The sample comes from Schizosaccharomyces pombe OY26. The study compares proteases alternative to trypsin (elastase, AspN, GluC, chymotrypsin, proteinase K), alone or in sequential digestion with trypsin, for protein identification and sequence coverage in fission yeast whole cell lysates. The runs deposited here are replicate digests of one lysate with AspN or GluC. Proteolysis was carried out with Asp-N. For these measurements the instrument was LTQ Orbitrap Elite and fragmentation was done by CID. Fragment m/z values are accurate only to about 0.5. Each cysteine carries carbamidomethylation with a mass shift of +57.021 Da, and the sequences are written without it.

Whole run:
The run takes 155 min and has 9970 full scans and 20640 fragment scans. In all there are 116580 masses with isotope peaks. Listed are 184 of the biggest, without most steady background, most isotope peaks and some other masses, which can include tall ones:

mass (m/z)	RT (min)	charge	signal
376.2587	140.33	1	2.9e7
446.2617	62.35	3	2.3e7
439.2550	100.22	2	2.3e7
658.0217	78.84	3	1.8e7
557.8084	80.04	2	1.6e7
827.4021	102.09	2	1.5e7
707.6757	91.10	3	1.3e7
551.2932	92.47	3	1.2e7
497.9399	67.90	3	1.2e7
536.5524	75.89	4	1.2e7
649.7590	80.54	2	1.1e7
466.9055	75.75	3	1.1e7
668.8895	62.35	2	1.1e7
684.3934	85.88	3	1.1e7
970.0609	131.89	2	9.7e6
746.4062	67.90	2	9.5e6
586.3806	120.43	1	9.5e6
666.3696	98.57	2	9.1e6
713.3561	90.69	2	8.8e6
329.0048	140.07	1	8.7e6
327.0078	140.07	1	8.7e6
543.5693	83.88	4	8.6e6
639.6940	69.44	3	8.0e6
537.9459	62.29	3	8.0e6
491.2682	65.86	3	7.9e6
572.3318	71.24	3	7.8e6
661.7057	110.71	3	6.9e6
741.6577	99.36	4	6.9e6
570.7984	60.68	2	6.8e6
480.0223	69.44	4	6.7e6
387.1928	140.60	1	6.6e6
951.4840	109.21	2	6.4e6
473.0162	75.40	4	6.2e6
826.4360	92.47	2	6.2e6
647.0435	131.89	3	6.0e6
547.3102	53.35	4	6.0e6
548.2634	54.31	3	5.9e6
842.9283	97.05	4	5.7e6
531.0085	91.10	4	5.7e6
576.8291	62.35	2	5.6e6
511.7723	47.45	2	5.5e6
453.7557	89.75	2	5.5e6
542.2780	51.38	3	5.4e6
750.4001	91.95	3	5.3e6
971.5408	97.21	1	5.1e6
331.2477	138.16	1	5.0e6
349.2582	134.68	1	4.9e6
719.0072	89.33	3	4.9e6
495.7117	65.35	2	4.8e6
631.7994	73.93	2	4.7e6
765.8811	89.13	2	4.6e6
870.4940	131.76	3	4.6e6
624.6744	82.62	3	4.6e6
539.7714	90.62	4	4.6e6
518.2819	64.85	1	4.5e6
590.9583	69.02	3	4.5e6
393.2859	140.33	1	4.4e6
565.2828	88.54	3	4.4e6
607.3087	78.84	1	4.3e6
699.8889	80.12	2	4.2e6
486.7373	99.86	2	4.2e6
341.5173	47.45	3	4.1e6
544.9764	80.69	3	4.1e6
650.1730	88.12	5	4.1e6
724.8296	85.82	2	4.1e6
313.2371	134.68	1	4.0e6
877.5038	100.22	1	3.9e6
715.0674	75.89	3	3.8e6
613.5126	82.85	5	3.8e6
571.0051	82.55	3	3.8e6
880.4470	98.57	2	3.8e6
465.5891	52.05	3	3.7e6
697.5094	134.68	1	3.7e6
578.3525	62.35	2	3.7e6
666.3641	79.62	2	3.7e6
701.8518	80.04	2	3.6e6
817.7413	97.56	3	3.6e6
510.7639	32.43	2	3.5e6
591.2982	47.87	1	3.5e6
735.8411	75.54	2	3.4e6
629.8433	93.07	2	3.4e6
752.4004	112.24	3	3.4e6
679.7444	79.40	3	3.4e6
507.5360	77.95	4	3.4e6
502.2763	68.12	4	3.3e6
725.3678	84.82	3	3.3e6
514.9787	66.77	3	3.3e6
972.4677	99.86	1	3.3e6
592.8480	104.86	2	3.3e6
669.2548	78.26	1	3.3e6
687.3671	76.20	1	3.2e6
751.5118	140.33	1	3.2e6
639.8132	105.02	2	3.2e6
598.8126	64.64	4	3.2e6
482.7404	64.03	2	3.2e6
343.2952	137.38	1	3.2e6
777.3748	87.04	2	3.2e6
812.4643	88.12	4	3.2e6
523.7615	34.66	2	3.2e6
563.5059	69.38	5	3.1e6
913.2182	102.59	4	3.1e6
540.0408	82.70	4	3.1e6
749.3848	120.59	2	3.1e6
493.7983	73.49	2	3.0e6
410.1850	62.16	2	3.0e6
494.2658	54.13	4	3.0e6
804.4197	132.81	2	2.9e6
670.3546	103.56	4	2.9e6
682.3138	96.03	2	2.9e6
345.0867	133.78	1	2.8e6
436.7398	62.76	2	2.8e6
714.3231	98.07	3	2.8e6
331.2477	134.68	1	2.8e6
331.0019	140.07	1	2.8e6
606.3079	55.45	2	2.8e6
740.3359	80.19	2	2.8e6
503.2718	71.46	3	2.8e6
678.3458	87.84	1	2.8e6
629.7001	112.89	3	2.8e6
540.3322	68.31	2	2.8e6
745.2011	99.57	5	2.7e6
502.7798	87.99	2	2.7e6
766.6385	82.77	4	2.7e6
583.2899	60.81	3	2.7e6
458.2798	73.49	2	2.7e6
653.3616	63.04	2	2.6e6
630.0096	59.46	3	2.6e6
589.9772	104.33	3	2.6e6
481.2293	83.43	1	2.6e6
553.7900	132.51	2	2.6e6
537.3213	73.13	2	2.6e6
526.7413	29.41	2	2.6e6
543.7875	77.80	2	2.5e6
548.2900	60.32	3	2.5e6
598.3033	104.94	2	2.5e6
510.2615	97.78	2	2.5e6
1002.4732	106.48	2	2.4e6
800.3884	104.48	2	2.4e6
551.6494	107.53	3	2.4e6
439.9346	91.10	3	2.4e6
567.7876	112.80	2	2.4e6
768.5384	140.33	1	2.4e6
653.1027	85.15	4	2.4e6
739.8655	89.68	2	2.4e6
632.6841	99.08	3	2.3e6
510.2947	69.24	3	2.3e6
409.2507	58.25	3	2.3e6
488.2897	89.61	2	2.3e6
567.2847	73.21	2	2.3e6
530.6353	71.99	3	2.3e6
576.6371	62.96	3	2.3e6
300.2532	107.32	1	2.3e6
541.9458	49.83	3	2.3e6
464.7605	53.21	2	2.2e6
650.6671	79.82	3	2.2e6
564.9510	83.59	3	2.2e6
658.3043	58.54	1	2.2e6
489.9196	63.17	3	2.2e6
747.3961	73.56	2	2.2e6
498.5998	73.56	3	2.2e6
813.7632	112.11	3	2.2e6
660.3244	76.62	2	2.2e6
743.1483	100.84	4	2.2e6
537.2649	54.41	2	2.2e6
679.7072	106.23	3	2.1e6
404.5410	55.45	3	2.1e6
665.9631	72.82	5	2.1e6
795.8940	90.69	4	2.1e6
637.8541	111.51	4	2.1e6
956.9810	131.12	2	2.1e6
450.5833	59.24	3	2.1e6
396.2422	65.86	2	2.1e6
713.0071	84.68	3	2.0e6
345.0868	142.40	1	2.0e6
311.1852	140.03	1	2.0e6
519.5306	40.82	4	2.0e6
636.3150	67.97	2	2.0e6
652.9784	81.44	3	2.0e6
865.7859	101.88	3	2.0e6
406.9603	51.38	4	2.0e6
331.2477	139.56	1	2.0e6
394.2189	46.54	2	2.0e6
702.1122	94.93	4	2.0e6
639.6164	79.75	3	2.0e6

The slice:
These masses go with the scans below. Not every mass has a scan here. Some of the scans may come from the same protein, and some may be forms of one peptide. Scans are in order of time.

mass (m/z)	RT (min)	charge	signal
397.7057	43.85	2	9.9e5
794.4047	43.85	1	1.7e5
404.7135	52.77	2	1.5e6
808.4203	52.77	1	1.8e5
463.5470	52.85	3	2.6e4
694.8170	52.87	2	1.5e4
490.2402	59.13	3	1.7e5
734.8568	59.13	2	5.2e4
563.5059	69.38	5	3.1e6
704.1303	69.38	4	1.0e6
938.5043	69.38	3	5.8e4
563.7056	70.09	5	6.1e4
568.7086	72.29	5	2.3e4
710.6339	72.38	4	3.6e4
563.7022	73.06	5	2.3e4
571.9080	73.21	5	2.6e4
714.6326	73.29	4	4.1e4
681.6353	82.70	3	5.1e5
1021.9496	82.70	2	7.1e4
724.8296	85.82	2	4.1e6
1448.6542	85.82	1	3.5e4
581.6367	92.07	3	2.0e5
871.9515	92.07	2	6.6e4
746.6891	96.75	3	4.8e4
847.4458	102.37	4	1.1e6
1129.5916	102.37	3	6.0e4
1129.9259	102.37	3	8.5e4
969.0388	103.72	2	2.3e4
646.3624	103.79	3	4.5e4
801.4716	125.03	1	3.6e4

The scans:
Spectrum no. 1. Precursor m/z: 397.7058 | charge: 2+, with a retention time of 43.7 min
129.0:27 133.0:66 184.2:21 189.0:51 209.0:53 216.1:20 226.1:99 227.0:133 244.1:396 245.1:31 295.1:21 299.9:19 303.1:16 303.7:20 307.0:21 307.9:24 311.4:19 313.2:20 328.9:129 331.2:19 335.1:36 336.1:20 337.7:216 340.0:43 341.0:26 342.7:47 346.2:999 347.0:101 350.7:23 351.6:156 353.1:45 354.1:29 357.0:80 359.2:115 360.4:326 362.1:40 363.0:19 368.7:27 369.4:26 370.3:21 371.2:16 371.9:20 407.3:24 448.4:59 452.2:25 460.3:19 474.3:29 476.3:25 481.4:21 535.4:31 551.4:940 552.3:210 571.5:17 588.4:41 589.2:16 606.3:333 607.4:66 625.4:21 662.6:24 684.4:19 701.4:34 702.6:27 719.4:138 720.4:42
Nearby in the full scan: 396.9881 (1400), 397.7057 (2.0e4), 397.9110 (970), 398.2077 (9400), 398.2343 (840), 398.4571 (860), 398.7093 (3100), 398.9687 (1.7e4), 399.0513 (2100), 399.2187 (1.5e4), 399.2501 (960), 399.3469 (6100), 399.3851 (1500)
Annotation: y5 551.4 | b2 +DQ 244.1 | b3 +Y 407.3 | b4 +K 535.4 | b5 +A 606.3 | b6 +I 719.4 | b6++ 360.4 | b2-H2O 226.1 | b2-NH3 227.0 | b5-H2O 588.4 | b6-H2O 701.4 | y5 isotope 552.3 | b5 isotope 607.4 | b6 isotope 720.4
Call: DQYKAIG (high, 99%)

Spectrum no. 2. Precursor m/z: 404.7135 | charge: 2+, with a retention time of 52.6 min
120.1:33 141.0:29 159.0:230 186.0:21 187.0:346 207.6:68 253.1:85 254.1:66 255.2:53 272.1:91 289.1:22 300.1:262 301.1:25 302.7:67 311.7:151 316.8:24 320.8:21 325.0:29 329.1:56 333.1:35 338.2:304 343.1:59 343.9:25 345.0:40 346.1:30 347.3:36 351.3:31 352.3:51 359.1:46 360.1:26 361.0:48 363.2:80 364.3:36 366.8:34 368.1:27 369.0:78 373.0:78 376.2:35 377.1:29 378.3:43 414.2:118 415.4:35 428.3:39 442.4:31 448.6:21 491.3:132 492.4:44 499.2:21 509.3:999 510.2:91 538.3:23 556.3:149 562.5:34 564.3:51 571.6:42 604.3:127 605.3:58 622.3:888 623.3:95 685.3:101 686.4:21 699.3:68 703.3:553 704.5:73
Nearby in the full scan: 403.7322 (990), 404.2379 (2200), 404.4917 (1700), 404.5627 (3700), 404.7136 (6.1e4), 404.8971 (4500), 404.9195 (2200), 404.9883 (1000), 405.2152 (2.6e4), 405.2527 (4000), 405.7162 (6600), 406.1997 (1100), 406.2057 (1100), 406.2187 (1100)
Annotation: y2 +FS 253.1 | y4 +KQ 509.3 | y5 +I 622.3 | y5++ 311.7 | b2 +DA 187.0 | b3 +I 300.1 | b4 +K 428.3 | b5 +Q 556.3 | b6 +F 703.3 | y4-H2O 491.3 | y5-H2O 604.3 | y6-H2O++ 338.2 | b5-H2O 538.3 | b6-H2O 685.3 | a2 159.0 | a3 272.1 | immonium F 120.1 | y4-H2O isotope 492.4 | y4 isotope 510.2 | y5 isotope 623.3 | b6-H2O isotope 686.4 | b6 isotope 704.5
Call: DAIKQFS (high, 99%)

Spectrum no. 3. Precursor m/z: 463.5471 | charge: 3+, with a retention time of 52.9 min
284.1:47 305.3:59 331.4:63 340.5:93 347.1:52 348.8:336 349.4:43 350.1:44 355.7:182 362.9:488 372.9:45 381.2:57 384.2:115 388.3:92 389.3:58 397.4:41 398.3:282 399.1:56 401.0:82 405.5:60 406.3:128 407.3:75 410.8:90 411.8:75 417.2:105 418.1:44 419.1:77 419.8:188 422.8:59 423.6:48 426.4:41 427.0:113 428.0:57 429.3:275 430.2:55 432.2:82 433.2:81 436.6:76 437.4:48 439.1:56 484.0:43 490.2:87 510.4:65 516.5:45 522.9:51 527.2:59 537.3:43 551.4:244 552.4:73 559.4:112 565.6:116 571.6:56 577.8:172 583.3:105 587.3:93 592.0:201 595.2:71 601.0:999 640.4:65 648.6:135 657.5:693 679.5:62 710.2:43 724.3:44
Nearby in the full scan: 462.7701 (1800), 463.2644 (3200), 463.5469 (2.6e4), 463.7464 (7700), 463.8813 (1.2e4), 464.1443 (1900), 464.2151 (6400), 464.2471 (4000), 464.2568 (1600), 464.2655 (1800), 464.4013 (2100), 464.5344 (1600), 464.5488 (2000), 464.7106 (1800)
Annotation: y4 388.3 | y5 +Y 551.4 | y6 +Q 679.5 | y6++ 340.5 | y9++ +CYD 559.4 | b3 +DRC 432.2 | b4 +Y 595.2 | b5 +D 710.2 | b5++ 355.7 | b6++ +Q 419.8 | b8++ +YK 565.6 | b9++ +A 601.0 | b9+++ 401.0 | b10++ +I 657.5 | b6-H2O++ 410.8 | y5 isotope 552.4
Call: DRCYDQYKAIG (high, 99%)

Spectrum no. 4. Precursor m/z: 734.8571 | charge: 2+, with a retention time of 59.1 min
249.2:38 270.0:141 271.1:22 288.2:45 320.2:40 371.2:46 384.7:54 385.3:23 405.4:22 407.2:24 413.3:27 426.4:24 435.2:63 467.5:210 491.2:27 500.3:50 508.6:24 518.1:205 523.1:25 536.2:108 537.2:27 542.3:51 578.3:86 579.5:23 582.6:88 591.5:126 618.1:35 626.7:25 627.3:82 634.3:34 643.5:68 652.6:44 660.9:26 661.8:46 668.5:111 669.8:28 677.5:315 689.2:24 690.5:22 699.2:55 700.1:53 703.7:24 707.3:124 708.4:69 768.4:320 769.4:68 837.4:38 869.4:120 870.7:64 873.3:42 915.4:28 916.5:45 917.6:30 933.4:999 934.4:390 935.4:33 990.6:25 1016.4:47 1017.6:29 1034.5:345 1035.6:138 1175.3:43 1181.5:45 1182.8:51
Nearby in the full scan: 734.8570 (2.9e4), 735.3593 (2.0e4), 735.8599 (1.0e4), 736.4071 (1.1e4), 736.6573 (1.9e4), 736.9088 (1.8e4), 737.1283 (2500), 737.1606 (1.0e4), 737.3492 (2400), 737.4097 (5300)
Annotation: y4 578.3 | y5 +E 707.3 | y7 +PE 933.4 | y7++ 467.5 | y8 +T 1034.5 | y9 +F 1181.5 | y9++ 591.5 | y10++ +A 627.3 | y11++ +T 677.5 | b3 +DTA 288.2 | b4 +F 435.2 | b5 +T 536.2 | y7-H2O 915.4 | y7-NH3 916.5 | y8-H2O 1016.4 | y11-H2O++ 668.5 | b3-H2O 270.0 | b8-H2O 873.3 | a4 407.2 | b5-H2O or y8++ 518.1 | b5 isotope 537.2 | y4 isotope 579.5 | y5 isotope 708.4 | y7-NH3 isotope 917.6 | y7 isotope 934.4 | y8-H2O isotope 1017.6 | y8 isotope 1035.6
Call: DTAFTPEERQKF (high, 99%)

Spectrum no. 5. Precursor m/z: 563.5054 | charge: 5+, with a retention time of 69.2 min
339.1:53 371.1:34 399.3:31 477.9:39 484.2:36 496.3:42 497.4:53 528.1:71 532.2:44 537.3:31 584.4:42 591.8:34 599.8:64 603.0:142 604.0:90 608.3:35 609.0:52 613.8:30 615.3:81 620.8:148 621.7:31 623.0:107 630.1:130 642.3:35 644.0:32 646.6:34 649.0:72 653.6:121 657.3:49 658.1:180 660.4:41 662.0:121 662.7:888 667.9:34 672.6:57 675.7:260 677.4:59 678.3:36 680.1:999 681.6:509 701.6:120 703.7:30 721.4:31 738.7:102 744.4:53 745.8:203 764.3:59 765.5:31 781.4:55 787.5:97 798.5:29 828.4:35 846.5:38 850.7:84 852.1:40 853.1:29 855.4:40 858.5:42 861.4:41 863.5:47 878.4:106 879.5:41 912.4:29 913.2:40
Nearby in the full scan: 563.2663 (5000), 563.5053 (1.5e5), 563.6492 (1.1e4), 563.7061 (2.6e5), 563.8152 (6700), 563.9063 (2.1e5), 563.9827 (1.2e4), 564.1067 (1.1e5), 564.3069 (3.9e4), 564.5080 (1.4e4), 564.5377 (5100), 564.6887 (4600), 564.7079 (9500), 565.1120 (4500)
Annotation: y5 677.4 | y7 +NS 878.4 | y12++ 681.6 | y15++ +PLK 850.7 | y16+++ +C 620.8 | y18+++ +IE 701.6 | b6 584.4 | b12++ 662.7 | y13++ or b21+++ 745.8 | y7 isotope 879.5
Call: PAGTKEQIECPLKGVTLLNSPRYNK (high, 99%)

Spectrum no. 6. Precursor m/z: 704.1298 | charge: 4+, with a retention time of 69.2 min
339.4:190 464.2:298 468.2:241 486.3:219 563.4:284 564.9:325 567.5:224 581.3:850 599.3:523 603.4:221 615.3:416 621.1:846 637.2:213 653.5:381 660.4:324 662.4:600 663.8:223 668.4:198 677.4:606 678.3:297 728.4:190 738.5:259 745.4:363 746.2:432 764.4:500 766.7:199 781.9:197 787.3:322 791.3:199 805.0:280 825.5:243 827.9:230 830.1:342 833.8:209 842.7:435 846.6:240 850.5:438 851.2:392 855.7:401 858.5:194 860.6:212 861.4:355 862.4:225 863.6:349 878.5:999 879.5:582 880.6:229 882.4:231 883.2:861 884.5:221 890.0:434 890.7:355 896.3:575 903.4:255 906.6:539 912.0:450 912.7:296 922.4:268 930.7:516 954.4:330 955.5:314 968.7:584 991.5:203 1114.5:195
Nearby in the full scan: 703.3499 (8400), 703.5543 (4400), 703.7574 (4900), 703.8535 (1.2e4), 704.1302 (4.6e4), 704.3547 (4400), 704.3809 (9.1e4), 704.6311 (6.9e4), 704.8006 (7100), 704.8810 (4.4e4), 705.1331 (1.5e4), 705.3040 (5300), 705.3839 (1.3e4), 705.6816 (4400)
The same neutral mass as scan 5, at another charge and at about the same time. The peaks in common include scan 5's y5, y7 and y15++.
Annotation: y5 677.4 | y5++ 339.4 | y6 +S 764.4 | y7 +N 878.5 | y8 +L 991.5 | y10++ +TL 603.4 | y13++ +KGV 745.4 | y15++ +PL 850.5 | y16++ +C 930.7 | y17+++ +E 663.8 | y20+++ +EQI 787.3 | y21+++ +K 830.1 | b8 825.5 | b9 +E 954.4 | b10 +C 1114.5 | b15++ 805.0 | b16++ +T 855.7 | b17++ +L 912.0 | b18++ +L 968.7 | b24+++ 890.0 | y4-NH3 563.4 | y15+++ or b6-NH3 567.5 | y5 isotope 678.3 | y7 isotope 879.5
Call: PAGTKEQIECPLKGVTLLNSPRYNK (high, 99%)

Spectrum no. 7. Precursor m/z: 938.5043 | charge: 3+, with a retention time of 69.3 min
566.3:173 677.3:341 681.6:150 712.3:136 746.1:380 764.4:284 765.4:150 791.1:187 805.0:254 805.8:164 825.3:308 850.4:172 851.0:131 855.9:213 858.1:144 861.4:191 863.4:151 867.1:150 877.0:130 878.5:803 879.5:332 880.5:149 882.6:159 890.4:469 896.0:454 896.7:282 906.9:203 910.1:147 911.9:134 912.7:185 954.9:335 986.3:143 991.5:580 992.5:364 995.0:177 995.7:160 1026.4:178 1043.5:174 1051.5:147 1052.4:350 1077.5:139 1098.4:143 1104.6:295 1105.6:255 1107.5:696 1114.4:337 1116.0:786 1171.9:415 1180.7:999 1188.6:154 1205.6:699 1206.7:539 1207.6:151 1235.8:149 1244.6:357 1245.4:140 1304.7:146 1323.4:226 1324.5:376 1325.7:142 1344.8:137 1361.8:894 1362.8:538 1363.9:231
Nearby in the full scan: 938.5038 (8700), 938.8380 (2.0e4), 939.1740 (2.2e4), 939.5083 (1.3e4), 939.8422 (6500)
Same neutral mass as scan 5, at another charge and at about the same time. Shared peaks include scan 5's y5, y7, y12++ and y15++.
Annotation: y5 677.3 | y6 +S 764.4 | y7 +N 878.5 | y8 +L 991.5 | y9 +L 1104.6 | y10 +T 1205.6 | y11 +V 1304.7 | y12 +G 1361.8 | y12++ 681.6 | y15++ +PLK 850.4 | y17++ +EC 995.0 | y18++ +I 1051.5 | y19++ +Q 1116.0 | y21++ +KE 1244.6 | y23++ +GT 1323.4 | b7 712.3 | b8 +I 825.3 | b10 +EC 1114.4 | b15++ 805.0 | b16++ +T 855.9 | b17++ +L 911.9 | y7-NH3 861.4 | y10-NH3 1188.6 | b6-H2O 566.3 | y6 isotope 765.4 | y7 isotope 879.5 | y8 isotope 992.5 | y9 isotope 1105.6 | y10 isotope 1206.7 | y12 isotope 1362.8
Call: PAGTKEQIECPLKGVTLLNSPRYNK (high, 99%)

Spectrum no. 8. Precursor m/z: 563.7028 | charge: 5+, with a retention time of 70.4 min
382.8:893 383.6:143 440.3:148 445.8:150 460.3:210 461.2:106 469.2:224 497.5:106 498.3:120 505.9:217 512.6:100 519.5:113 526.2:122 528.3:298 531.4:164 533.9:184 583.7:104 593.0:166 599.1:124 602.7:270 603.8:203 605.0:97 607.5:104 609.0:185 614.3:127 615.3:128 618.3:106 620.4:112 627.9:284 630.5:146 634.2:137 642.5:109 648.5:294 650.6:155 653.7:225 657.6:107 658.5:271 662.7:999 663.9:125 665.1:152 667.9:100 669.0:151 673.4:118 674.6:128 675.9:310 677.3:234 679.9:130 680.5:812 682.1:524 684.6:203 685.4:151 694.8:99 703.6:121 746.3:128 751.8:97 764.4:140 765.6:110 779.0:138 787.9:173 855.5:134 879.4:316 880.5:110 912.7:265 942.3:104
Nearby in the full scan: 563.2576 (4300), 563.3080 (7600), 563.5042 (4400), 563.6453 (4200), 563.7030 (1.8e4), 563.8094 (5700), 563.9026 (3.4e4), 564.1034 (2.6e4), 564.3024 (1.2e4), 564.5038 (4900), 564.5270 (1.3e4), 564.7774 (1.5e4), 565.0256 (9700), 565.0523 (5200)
Relative to scan 7, the neutral mass is about 0.99 Da heavier. Shared peaks include that scan's b16++, y5, y6 and y12++.
Annotation: y5 677.3 | y6 +S 764.4 | y6++ 382.8 | y7 +N[Deamidated] 879.4 | y12++ 682.1 | b12++ 662.7 | b16++ 855.5 | y7 isotope 880.5
Call: PAGTKEQIECPLKGVTLLN[Deamidated]SPRYNK (medium, 80%); else PAGTKEQIECPLKGVTLLNSPRYN[Deamidated]K (very low, 5%)
Too few site-determining ions to place the modification firmly.

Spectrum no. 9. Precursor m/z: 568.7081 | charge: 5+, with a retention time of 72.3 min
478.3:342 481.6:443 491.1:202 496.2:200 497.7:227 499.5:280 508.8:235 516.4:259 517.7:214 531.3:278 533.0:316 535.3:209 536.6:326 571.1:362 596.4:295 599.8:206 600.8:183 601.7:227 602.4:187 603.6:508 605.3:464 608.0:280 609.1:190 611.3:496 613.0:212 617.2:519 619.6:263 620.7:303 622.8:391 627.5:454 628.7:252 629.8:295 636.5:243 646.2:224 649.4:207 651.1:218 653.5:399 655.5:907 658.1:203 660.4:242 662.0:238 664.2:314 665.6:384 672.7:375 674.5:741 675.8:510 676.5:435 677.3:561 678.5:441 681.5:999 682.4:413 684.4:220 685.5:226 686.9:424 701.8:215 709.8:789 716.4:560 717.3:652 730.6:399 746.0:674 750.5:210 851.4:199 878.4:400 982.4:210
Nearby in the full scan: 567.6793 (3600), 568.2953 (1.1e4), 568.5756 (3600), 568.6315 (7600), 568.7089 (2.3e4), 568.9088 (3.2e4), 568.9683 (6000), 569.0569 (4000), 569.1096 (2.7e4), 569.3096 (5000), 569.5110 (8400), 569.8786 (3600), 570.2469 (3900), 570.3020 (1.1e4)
Relative to scan 7, the neutral mass is about 26.01 Da heavier. Recurring here: scan 7's y5, y7 and y12++. Moved by the same mass: that scan's b8 to 851.4.
Annotation: y5 677.3 | y7 +NS 878.4 | y12++ 681.5 | b8 851.4 | b11++ +ECP 619.6 | b12++ +L 675.8
Call: [Delta:H(2)C(2)]-PAGTKEQIECPLKGVTLLNSPRYNK (fairly high, 85%)

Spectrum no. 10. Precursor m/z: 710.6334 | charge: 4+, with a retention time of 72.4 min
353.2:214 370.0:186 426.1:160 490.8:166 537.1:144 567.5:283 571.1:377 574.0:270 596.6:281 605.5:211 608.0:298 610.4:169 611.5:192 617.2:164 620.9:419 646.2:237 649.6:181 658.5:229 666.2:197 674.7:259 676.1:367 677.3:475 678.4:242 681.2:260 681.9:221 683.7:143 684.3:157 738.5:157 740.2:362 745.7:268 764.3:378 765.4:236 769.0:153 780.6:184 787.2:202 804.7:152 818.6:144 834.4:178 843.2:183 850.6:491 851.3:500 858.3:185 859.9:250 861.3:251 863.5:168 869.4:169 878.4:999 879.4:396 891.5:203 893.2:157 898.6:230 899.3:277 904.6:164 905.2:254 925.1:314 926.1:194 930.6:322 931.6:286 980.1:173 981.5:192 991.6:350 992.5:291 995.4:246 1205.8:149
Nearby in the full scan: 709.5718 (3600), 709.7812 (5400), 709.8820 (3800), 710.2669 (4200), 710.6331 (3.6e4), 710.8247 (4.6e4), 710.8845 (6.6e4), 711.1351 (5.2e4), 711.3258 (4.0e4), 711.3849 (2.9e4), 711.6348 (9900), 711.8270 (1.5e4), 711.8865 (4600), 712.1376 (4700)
The same neutral mass as scan 9, in a different charge state and at about the same time. Shared peaks include scan 9's b8, b12++, y5 and y7.
Annotation: y5 677.3 | y6 +S 764.3 | y7 +N 878.4 | y8 +L 991.6 | y13++ 745.7 | y15++ +PL 850.6 | y16++ +C 930.6 | y16+++ 620.9 | y17++ +E 995.4 | b4 353.2 | b8 851.3 | b8++ 426.1 | b9++ +E 490.8 | b10++ +C 571.1 | b12++ +PL 676.1 | b13++ +K 740.2 | b17++ 925.1 | b18++ +L 981.5 | y7-NH3 861.3 | b8-NH3 834.4 | y5 isotope 678.4 | y6 isotope 765.4 | y7 isotope 879.4
Call: [Delta:H(2)C(2)]-PAGTKEQIECPLKGVTLLNSPRYNK (medium, 80%)

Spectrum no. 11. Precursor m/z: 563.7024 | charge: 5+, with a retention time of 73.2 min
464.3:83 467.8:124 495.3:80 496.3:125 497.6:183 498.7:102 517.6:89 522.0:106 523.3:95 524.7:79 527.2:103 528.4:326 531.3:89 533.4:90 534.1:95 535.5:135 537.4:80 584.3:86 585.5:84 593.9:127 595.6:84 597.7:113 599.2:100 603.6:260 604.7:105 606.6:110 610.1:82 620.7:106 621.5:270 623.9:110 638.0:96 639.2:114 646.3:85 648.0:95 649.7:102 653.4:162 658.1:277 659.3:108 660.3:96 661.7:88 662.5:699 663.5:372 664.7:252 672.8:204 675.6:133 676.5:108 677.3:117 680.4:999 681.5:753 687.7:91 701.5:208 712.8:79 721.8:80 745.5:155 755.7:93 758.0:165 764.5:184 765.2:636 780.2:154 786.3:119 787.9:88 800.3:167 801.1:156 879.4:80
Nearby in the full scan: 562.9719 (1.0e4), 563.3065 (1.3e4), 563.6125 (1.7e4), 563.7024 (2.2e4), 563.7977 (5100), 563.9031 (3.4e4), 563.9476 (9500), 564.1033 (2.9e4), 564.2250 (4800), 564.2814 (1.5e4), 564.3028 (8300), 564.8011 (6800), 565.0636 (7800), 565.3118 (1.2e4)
Compared with scan 6, the neutral mass is about 0.99 Da heavier. Shared peaks include scan 6's y5, y6 and y13++.
Annotation: y5 677.3 | y6 +S 764.5 | y13++ 745.5 | b6 584.3
Call: PAGTKEQ[Deamidated]IECPLKGVTLLNSPRYNK (low, 55%); else PAGTKEQIECPLKGVTLLN[Deamidated]SPRYNK (very low, 20%)
Too few site-determining ions to place the modification firmly.

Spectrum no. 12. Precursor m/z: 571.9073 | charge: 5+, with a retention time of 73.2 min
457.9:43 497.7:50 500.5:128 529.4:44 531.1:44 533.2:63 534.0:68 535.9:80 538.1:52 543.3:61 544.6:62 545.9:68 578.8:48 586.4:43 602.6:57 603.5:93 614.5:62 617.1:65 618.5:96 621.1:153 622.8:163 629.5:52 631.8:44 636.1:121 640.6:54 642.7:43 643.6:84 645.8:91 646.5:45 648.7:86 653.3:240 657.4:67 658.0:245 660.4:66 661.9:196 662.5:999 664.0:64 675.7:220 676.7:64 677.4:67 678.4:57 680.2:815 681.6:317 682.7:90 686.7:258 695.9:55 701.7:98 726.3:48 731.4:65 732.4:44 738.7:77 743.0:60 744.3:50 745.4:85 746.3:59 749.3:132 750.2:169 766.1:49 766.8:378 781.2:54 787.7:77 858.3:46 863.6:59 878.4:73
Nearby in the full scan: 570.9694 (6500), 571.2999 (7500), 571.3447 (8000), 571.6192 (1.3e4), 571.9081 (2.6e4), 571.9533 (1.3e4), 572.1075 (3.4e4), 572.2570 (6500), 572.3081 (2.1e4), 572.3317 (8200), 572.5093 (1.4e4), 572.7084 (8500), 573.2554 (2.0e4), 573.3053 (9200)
Against scan 7, the neutral mass is about 42.01 Da heavier. The peaks in common include scan 7's y5, y7 and y12++.
Annotation: y5 677.4 | y7 +NS 878.4 | y10++ +TLL 603.5 | y12++ +GV 681.6 | y13++ +K 745.4 | y18+++ 701.7
Call: [Acetyl]-PAGTKEQIECPLKGVTLLNSPRYNK (high, 99%)

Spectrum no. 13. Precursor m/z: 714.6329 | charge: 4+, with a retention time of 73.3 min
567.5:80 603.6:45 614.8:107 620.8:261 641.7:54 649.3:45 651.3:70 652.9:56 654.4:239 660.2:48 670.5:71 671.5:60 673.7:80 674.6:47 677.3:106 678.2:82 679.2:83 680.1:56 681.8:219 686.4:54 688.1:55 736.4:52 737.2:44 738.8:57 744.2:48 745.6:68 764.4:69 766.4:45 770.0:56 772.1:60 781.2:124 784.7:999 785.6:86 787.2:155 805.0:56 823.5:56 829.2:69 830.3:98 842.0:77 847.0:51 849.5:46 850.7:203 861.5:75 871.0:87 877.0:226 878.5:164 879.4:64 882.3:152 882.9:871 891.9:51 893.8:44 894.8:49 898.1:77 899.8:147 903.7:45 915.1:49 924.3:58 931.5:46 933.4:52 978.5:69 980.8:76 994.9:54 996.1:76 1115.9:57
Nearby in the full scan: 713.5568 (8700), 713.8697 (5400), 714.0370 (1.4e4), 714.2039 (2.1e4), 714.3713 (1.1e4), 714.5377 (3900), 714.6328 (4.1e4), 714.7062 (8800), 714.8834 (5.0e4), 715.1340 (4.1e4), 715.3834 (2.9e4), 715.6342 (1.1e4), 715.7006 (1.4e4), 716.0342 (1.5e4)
Same neutral mass as scan 12, in a different charge state and at about the same time. The peaks in common include scan 12's y5, y7 and y12++.
Annotation: y5 677.3 | y6 +S 764.4 | y7 +N 878.5 | y12++ 681.8 | y15++ +PLK 850.7 | y15+++ 567.5 | y16+++ +C 620.8 | y20+++ 787.2 | y23+++ +GTK 882.9 | y7 isotope 879.4
Call: [Acetyl]-PAGTKEQIECPLKGVTLLNSPRYNK (high, 99%)

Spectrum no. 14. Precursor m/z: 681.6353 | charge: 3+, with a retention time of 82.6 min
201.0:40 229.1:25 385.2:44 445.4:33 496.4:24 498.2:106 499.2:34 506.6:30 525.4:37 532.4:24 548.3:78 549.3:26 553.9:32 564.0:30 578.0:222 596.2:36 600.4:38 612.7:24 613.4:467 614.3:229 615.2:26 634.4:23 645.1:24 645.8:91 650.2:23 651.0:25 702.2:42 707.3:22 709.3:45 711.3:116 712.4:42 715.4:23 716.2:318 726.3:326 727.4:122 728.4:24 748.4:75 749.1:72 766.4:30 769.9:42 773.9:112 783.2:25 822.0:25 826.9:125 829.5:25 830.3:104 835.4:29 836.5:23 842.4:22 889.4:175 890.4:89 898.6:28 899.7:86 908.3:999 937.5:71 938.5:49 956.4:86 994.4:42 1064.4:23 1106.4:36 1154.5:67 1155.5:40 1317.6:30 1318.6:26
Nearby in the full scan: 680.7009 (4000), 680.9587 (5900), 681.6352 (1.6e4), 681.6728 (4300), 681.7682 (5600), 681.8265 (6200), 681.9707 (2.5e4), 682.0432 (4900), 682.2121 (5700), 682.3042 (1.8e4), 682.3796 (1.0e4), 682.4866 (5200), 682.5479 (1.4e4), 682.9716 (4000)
Annotation: y3 +DHN 385.2 | y4 +I 498.2 | y5 +D 613.4 | y6 +L 726.3 | y7 +Y 889.4 | y8++ +C 525.4 | y9 +G 1106.4 | y9++ 553.9 | y12++ +YPE 748.4 | y14++ +YR 908.3 | b2 +DI 229.1 | b4 +YR 548.3 | b5 +Y 711.3 | b7 +PE 937.5 | b8 +G 994.4 | b9 +C 1154.5 | b9++ 578.0 | b10 +Y 1317.6 | b11++ +L 716.2 | b13++ +DI 830.3 | b15++ +DH 956.4 | y5-NH3 596.2 | y6-NH3 709.3 | y14-NH3++ 899.7 | a2 201.0 | y4 isotope 499.2 | b4 isotope 549.3 | y5 isotope 614.3 | b5 isotope 712.4 | y6 isotope 727.4 | y7 isotope 890.4 | b7 isotope 938.5 | b9 isotope 1155.5 | b10 isotope 1318.6
Call: DIYRYPEGCYLDIDHN (high, 99%)

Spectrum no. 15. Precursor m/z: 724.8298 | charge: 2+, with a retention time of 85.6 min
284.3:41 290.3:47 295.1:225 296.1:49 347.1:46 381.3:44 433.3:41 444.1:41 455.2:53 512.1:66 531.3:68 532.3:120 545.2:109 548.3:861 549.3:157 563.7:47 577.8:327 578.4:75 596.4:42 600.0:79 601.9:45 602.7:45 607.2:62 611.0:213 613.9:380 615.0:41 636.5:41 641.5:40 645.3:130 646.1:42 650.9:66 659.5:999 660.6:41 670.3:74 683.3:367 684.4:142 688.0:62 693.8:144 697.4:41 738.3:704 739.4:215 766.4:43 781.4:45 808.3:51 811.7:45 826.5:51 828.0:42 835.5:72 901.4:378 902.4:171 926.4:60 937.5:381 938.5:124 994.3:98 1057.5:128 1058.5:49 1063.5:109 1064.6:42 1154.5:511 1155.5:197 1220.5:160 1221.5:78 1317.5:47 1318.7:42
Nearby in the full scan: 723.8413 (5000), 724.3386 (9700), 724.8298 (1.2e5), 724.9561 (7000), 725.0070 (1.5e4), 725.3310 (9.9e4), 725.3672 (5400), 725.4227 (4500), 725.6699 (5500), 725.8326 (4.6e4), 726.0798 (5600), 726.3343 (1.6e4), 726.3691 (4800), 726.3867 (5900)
Against scan 14, this peptide measures about 594.24 Da lighter. Shared peaks include scan 14's b4, b7, b8, b9, b9++ and b10. Moved by the same mass, divided by the ion's charge: that scan's b15++ to 659.5 (b10++ here), y7 to 295.1 (y2 here), y9 to 512.1 (y4 here), y14++ to 611.0 (y9++ here).
Annotation: y2 +YL 295.1 | y3 +C 455.2 | y4 +G 512.1 | y6 +PE 738.3 | y7 +Y 901.4 | y8 +R 1057.5 | y9 +Y 1220.5 | y9++ 611.0 | b4 548.3 | b6 +YP 808.3 | b7 +E 937.5 | b8 +G 994.3 | b9 +C 1154.5 | b9++ 577.8 | b10 +Y 1317.5 | b10++ 659.5 | b4-NH3 531.3 | b4 isotope 549.3 | y6 isotope 739.4 | y7 isotope 902.4 | b7 isotope 938.5 | y8 isotope 1058.5 | b9 isotope 1155.5 | y9 isotope 1221.5 | b10 isotope 1318.7
Call: DIYRYPEGCYL (high, 99%)

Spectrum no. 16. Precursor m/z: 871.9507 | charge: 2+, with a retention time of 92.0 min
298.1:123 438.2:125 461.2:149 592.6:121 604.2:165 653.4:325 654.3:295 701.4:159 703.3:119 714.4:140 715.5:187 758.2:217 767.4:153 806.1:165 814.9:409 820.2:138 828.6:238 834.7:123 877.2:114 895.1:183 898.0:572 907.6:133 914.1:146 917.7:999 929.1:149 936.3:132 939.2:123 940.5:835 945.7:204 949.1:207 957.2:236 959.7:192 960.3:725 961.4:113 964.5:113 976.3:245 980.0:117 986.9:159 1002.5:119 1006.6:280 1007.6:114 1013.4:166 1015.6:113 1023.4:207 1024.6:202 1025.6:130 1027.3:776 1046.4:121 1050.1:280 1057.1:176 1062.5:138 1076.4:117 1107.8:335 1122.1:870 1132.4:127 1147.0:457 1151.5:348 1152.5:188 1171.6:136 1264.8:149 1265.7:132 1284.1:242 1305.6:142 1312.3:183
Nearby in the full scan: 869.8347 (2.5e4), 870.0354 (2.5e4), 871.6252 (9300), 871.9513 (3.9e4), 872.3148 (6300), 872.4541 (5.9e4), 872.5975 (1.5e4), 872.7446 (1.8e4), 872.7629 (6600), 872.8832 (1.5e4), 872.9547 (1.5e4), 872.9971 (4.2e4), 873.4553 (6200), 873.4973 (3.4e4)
Annotation: y4 438.2 | y7 +LSE 767.4 | y9 +QQ 1023.4 | y10 +K 1151.5 | y11 +I 1264.8 | y12++ +Y 714.4 | y14++ +LS 814.9 | b8 976.3 | b11 +LSE 1305.6 | b11++ 653.4 | b3-H2O 298.1 | b4-H2O 461.2 | b6-NH3 703.3 | y10 isotope 1152.5 | y11 isotope 1265.7
Call: DLSYIKQQLSEFGKS (high, 99%)

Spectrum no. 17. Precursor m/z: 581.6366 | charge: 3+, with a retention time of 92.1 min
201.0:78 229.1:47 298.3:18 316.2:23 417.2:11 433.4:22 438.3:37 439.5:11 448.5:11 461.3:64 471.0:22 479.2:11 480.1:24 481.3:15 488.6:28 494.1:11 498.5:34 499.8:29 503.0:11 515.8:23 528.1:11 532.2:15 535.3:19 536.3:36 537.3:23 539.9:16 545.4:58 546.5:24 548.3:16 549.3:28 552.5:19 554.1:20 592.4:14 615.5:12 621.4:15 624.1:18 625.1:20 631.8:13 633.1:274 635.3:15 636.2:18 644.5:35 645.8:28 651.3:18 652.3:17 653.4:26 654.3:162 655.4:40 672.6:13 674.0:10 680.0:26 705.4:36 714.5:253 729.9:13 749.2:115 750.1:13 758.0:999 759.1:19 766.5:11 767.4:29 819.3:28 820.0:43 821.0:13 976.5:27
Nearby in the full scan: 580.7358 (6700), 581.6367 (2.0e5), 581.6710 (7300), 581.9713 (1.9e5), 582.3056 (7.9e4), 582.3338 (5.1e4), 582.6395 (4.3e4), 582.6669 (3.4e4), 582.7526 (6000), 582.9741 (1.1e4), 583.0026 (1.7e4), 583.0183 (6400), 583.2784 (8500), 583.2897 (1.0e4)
Same neutral mass as scan 16, in a different charge state and at about the same time. The peaks in common include scan 16's b8, b11++, y4, y7 and y12++.
Annotation: y4 438.3 | y6 +SE 654.3 | y7 +L 767.4 | y11++ 633.1 | y12++ +Y 714.5 | y13++ +S 758.0 | b2 +DL 229.1 | b3 +S 316.2 | b8 976.5 | b9++ +L 545.4 | b11++ +SE 653.4 | y5-H2O 549.3 | y12-H2O++ 705.4 | b4-H2O 461.3 | b9-H2O++ 536.3 | y13-H2O++ or y13-NH3++ 749.2 | y4 isotope 439.5 | y6 isotope 655.4
Call: DLSYIKQQLSEFGKS (high, 99%)

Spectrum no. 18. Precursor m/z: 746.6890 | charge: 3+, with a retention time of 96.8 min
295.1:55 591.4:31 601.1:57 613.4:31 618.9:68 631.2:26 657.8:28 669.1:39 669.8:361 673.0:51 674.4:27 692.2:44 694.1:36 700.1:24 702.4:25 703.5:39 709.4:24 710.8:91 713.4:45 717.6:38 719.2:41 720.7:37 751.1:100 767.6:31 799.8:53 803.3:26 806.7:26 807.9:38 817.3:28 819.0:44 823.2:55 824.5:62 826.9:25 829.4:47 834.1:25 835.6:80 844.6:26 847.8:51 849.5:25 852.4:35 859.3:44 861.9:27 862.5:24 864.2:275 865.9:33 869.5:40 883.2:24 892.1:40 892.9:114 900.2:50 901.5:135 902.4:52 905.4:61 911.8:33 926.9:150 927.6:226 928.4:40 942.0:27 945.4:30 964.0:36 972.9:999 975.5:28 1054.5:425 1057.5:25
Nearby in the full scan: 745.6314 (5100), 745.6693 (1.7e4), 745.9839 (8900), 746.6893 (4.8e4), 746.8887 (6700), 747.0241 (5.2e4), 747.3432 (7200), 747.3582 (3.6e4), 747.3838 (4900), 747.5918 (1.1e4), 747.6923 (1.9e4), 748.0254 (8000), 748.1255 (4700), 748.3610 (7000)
Against scan 15, this peptide measures about 789.40 Da heavier. Recurring here: that scan's y2, y7 and y8. Moved by the same mass, divided by the ion's charge: that scan's b9++ to 972.9 (b16++ here), b10++ to 1054.5 (b17++ here).
Annotation: y2 +YL 295.1 | y7 901.5 | y8 +R 1057.5 | b6 703.5 | b8 +SD 905.4 | b11++ +IYR 669.8 | b12++ +Y 751.1 | b14++ +PE 864.2 | b15++ +G 892.9 | b16++ +C 972.9 | b17++ +Y 1054.5 | y7 isotope 902.4
Call: DAIKQFSDIYRYPEGCYL (high, 99%)

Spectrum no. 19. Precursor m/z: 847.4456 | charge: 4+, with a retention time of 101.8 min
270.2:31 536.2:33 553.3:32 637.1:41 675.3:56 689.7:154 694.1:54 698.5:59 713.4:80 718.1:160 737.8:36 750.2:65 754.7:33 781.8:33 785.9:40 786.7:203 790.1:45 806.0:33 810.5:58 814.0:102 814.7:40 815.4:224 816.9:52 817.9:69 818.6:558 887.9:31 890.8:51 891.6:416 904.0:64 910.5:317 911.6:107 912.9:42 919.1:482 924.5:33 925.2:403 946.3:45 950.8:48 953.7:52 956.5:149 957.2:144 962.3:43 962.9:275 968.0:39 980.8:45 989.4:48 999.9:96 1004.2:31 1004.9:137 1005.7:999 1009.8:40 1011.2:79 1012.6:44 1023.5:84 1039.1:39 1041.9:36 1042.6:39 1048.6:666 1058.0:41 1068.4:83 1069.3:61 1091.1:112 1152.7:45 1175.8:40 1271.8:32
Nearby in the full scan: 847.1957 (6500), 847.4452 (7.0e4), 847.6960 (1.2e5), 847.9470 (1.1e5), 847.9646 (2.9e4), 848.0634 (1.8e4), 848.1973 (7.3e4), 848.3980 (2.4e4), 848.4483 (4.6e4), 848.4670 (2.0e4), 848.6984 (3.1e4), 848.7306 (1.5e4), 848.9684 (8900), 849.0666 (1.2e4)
Annotation: y18++ 1042.6 | y23+++ 919.1 | b5 536.2 | b18++ 1068.4 | b21+++ +PPI 815.4 | b22++ +V 1271.8 | b25+++ +ETL 962.9 | b26+++ +Q 1005.7 | b3-H2O 270.2 | b8 or b23+++ 891.6 | b24+++ or b16-H2O++ 925.2
Call: DTAFTPEERQKFEISSRLPPIVETLQQQV (high, 99%)

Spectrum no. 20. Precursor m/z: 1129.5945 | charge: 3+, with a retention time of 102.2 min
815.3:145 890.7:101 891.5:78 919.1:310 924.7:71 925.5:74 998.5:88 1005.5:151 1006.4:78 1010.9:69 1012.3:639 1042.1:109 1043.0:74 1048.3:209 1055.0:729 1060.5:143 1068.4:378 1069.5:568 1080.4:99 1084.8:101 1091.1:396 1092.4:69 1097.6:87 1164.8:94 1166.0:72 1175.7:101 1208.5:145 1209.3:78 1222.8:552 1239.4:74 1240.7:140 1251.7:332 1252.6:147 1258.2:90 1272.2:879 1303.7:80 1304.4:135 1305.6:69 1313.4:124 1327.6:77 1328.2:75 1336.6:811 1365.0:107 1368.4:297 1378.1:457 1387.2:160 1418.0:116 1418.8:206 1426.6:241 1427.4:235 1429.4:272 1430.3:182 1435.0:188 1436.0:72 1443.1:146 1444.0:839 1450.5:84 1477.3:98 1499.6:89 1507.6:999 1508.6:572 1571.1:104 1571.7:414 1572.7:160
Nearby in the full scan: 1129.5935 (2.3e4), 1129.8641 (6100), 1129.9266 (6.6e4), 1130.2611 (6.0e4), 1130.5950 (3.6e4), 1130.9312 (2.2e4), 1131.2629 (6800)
The same neutral mass as scan 19, at another charge and at about the same time. Recurring here: that scan's b18++, b21+++, b22++, b26+++ and y23+++.
Annotation: y11 1251.7 | y22++ 1313.4 | y23++ +E 1378.1 | y23+++ 919.1 | y24++ +P 1426.6 | y25++ +T 1477.3 | b10 1175.7 | b11 +K 1303.7 | b12 +F 1450.5 | b15++ +EIS 890.7 | b17++ +SR 1012.3 | b18++ +L 1068.4 | b21+++ +PPI 815.3 | b22++ +V 1272.2 | b23++ +E 1336.6 | b24++ +T 1387.2 | b26++ +LQ 1507.6 | b26+++ 1005.5 | b27++ +Q 1571.7 | y11 isotope 1252.6
Call: DTAFTPEERQKFEISSRLPPIVETLQQQV (high, 99%)

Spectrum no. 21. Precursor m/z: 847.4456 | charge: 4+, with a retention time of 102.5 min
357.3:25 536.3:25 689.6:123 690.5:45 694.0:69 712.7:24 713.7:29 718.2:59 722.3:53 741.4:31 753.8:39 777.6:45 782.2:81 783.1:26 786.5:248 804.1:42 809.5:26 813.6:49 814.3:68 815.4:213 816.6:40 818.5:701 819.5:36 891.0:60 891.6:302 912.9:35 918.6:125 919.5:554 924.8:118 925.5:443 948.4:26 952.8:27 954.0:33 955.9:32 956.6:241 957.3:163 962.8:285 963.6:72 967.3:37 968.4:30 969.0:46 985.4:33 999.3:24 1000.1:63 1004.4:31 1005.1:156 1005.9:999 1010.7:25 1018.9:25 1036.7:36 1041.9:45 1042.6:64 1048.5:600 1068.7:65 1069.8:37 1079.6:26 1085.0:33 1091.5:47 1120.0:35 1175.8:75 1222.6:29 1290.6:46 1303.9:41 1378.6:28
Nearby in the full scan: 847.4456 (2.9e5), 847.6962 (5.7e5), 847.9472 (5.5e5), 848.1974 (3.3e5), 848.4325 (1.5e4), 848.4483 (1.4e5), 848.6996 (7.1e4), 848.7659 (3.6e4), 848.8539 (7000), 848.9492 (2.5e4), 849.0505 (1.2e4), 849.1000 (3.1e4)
The same precursor as scan 19. Recurring here: that scan's b5, b18++, b21+++ and b25+++.
Annotation: b5 536.3 | b8 +PEE 891.6 | b10 +RQ 1175.8 | b11 +K 1303.9 | b18++ 1068.7 | b21+++ +PPI 815.4 | b25+++ 962.8 | y3-NH3 357.3
Call: DTAFTPEERQKFEISSRLPPIVETLQQQV (high, 99%)

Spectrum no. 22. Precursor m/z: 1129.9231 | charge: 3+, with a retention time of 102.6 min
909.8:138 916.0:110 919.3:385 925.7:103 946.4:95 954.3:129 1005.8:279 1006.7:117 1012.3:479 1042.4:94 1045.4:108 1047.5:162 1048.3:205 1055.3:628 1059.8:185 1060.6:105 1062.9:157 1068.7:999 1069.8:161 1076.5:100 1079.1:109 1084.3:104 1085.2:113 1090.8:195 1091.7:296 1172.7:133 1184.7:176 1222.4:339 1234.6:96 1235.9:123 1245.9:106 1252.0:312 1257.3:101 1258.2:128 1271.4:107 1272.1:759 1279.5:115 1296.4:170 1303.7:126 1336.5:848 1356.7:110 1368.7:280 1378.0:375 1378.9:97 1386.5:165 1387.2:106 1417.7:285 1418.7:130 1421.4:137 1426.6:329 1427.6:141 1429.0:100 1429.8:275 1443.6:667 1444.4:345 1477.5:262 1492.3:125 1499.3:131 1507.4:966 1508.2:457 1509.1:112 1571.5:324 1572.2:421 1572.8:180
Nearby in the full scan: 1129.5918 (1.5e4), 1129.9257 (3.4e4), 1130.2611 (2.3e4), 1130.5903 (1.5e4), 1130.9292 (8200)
Annotation: y23++ 1378.0 | y24++ +P 1426.6 | b9 1047.5 | b11 +QK 1303.7 | b17++ 1012.3 | b18++ +L 1068.7 | b21++ +PPI 1222.4 | b22++ +V 1272.1 | b23++ +E 1336.5 | b25++ +TL 1443.6 | b26++ +Q 1507.4 | b27++ +Q 1571.5 | y11-NH3 1234.6
Call: DTAFTPEERQKFEISSRLPPIVETLQQQV isolated at M+1 (very low, 30%); else DTAFTPEERQKFEISSR[Deamidated]LPPIVETLQQQV (very low, 30%); else DTAFTPEERQ[Deamidated]KFEISSRLPPIVETLQQQV (very low, 10%); else DTAFTPEER[Deamidated]QKFEISSRLPPIVETLQQQV (very low, 5%)

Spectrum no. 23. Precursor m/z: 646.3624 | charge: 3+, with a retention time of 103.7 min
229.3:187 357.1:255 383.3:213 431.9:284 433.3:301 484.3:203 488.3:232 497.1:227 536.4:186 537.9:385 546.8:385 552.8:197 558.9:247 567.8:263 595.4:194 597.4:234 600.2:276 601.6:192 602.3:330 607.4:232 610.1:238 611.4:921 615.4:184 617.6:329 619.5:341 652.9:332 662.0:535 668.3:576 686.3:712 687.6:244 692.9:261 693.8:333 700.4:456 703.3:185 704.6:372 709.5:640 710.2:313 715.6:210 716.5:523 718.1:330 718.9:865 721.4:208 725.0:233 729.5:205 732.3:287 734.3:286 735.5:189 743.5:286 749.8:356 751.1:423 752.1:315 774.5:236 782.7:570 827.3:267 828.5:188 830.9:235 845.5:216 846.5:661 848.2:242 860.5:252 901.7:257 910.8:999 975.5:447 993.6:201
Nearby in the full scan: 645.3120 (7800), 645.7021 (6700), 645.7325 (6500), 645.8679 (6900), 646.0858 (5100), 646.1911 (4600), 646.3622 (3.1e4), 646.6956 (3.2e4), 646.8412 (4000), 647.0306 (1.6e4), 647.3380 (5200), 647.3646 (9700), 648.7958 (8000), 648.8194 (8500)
Relative to scan 20, this peptide measures about 1449.70 Da lighter. Moved by the same mass, divided by the ion's charge: scan 20's b22++ to 546.8 (b10++ here), b23++ to 611.4 (b11++ here), b24++ to 662.0 (b12++ here), b26++ to 782.7 (b14++ here), b27++ to 846.5 (b15++ here).
Annotation: y5 615.4 | y6 +T 716.5 | y7 +E 845.5 | y15++ 848.2 | b6 686.3 | b9 +PPI 993.6 | b10++ +V 546.8 | b11++ +E 611.4 | b12++ +T 662.0 | b13++ +L 718.9 | b14++ +Q 782.7 | b15++ +Q 846.5 | b16++ +Q 910.8 | y3-NH3 357.1 | y4-H2O 484.3 | y5-H2O 597.4 | y7-H2O 827.3 | b8-H2O++ 431.9 | b9-H2O++ 488.3 | b16-H2O++ 901.7
Call: EISSRLPPIVETLQQQV (high, 99%)

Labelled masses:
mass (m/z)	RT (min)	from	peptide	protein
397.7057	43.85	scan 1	DQYKAIG	mae2
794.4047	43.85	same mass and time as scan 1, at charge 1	DQYKAIG	mae2
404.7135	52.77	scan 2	DAIKQFS	mae2
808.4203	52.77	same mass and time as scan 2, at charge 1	DAIKQFS	mae2
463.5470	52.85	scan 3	DRCYDQYKAIG	mae2
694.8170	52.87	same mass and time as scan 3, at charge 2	DRCYDQYKAIG	mae2
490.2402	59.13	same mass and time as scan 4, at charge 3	DTAFTPEERQKF	mae2
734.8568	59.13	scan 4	DTAFTPEERQKF	mae2
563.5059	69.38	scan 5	PAGTKEQIECPLKGVTLLNSPRYNK	mae2
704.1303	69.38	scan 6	PAGTKEQIECPLKGVTLLNSPRYNK	mae2
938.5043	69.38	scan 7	PAGTKEQIECPLKGVTLLNSPRYNK	mae2
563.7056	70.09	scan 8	PAGTKEQIECPLKGVTLLN[Deamidated]SPRYNK (site uncertain)	mae2
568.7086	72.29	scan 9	[Delta:H(2)C(2)]-PAGTKEQIECPLKGVTLLNSPRYNK	mae2
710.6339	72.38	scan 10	[Delta:H(2)C(2)]-PAGTKEQIECPLKGVTLLNSPRYNK (uncertain)	mae2, if the peptide is right
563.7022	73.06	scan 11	PAGTKEQ[Deamidated]IECPLKGVTLLNSPRYNK (uncertain)	mae2, if the peptide is right
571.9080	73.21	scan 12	[Acetyl]-PAGTKEQIECPLKGVTLLNSPRYNK	mae2
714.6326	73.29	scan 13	[Acetyl]-PAGTKEQIECPLKGVTLLNSPRYNK	mae2
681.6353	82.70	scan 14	DIYRYPEGCYLDIDHN	mae2
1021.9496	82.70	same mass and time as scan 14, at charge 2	DIYRYPEGCYLDIDHN	mae2
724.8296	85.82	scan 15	DIYRYPEGCYL	mae2
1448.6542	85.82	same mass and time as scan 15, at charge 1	DIYRYPEGCYL	mae2
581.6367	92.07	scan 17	DLSYIKQQLSEFGKS	mae2
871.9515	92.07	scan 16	DLSYIKQQLSEFGKS	mae2
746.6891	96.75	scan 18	DAIKQFSDIYRYPEGCYL	mae2
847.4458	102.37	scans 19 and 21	DTAFTPEERQKFEISSRLPPIVETLQQQV	mae2
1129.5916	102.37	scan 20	DTAFTPEERQKFEISSRLPPIVETLQQQV	mae2
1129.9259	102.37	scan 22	DTAFTPEERQKFEISSRLPPIVETLQQQV isolated at M+1 (only a guess)	mae2, if the peptide is right
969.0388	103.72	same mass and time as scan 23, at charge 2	EISSRLPPIVETLQQQV	mae2
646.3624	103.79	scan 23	EISSRLPPIVETLQQQV	mae2
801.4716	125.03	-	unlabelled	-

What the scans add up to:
- Scans 1, 2, 3, 4, 5, 6, 7, 8, 9, 12, 13, 14, 15, 16, 17, 18, 19, 20, 21 and 23: 11 peptides of NAD-dependent malic enzyme (mae2, P40375). These scans cover residues 2-66 and 109-146 of its 565 residues. Scans 10, 11 and 22 may belong here too.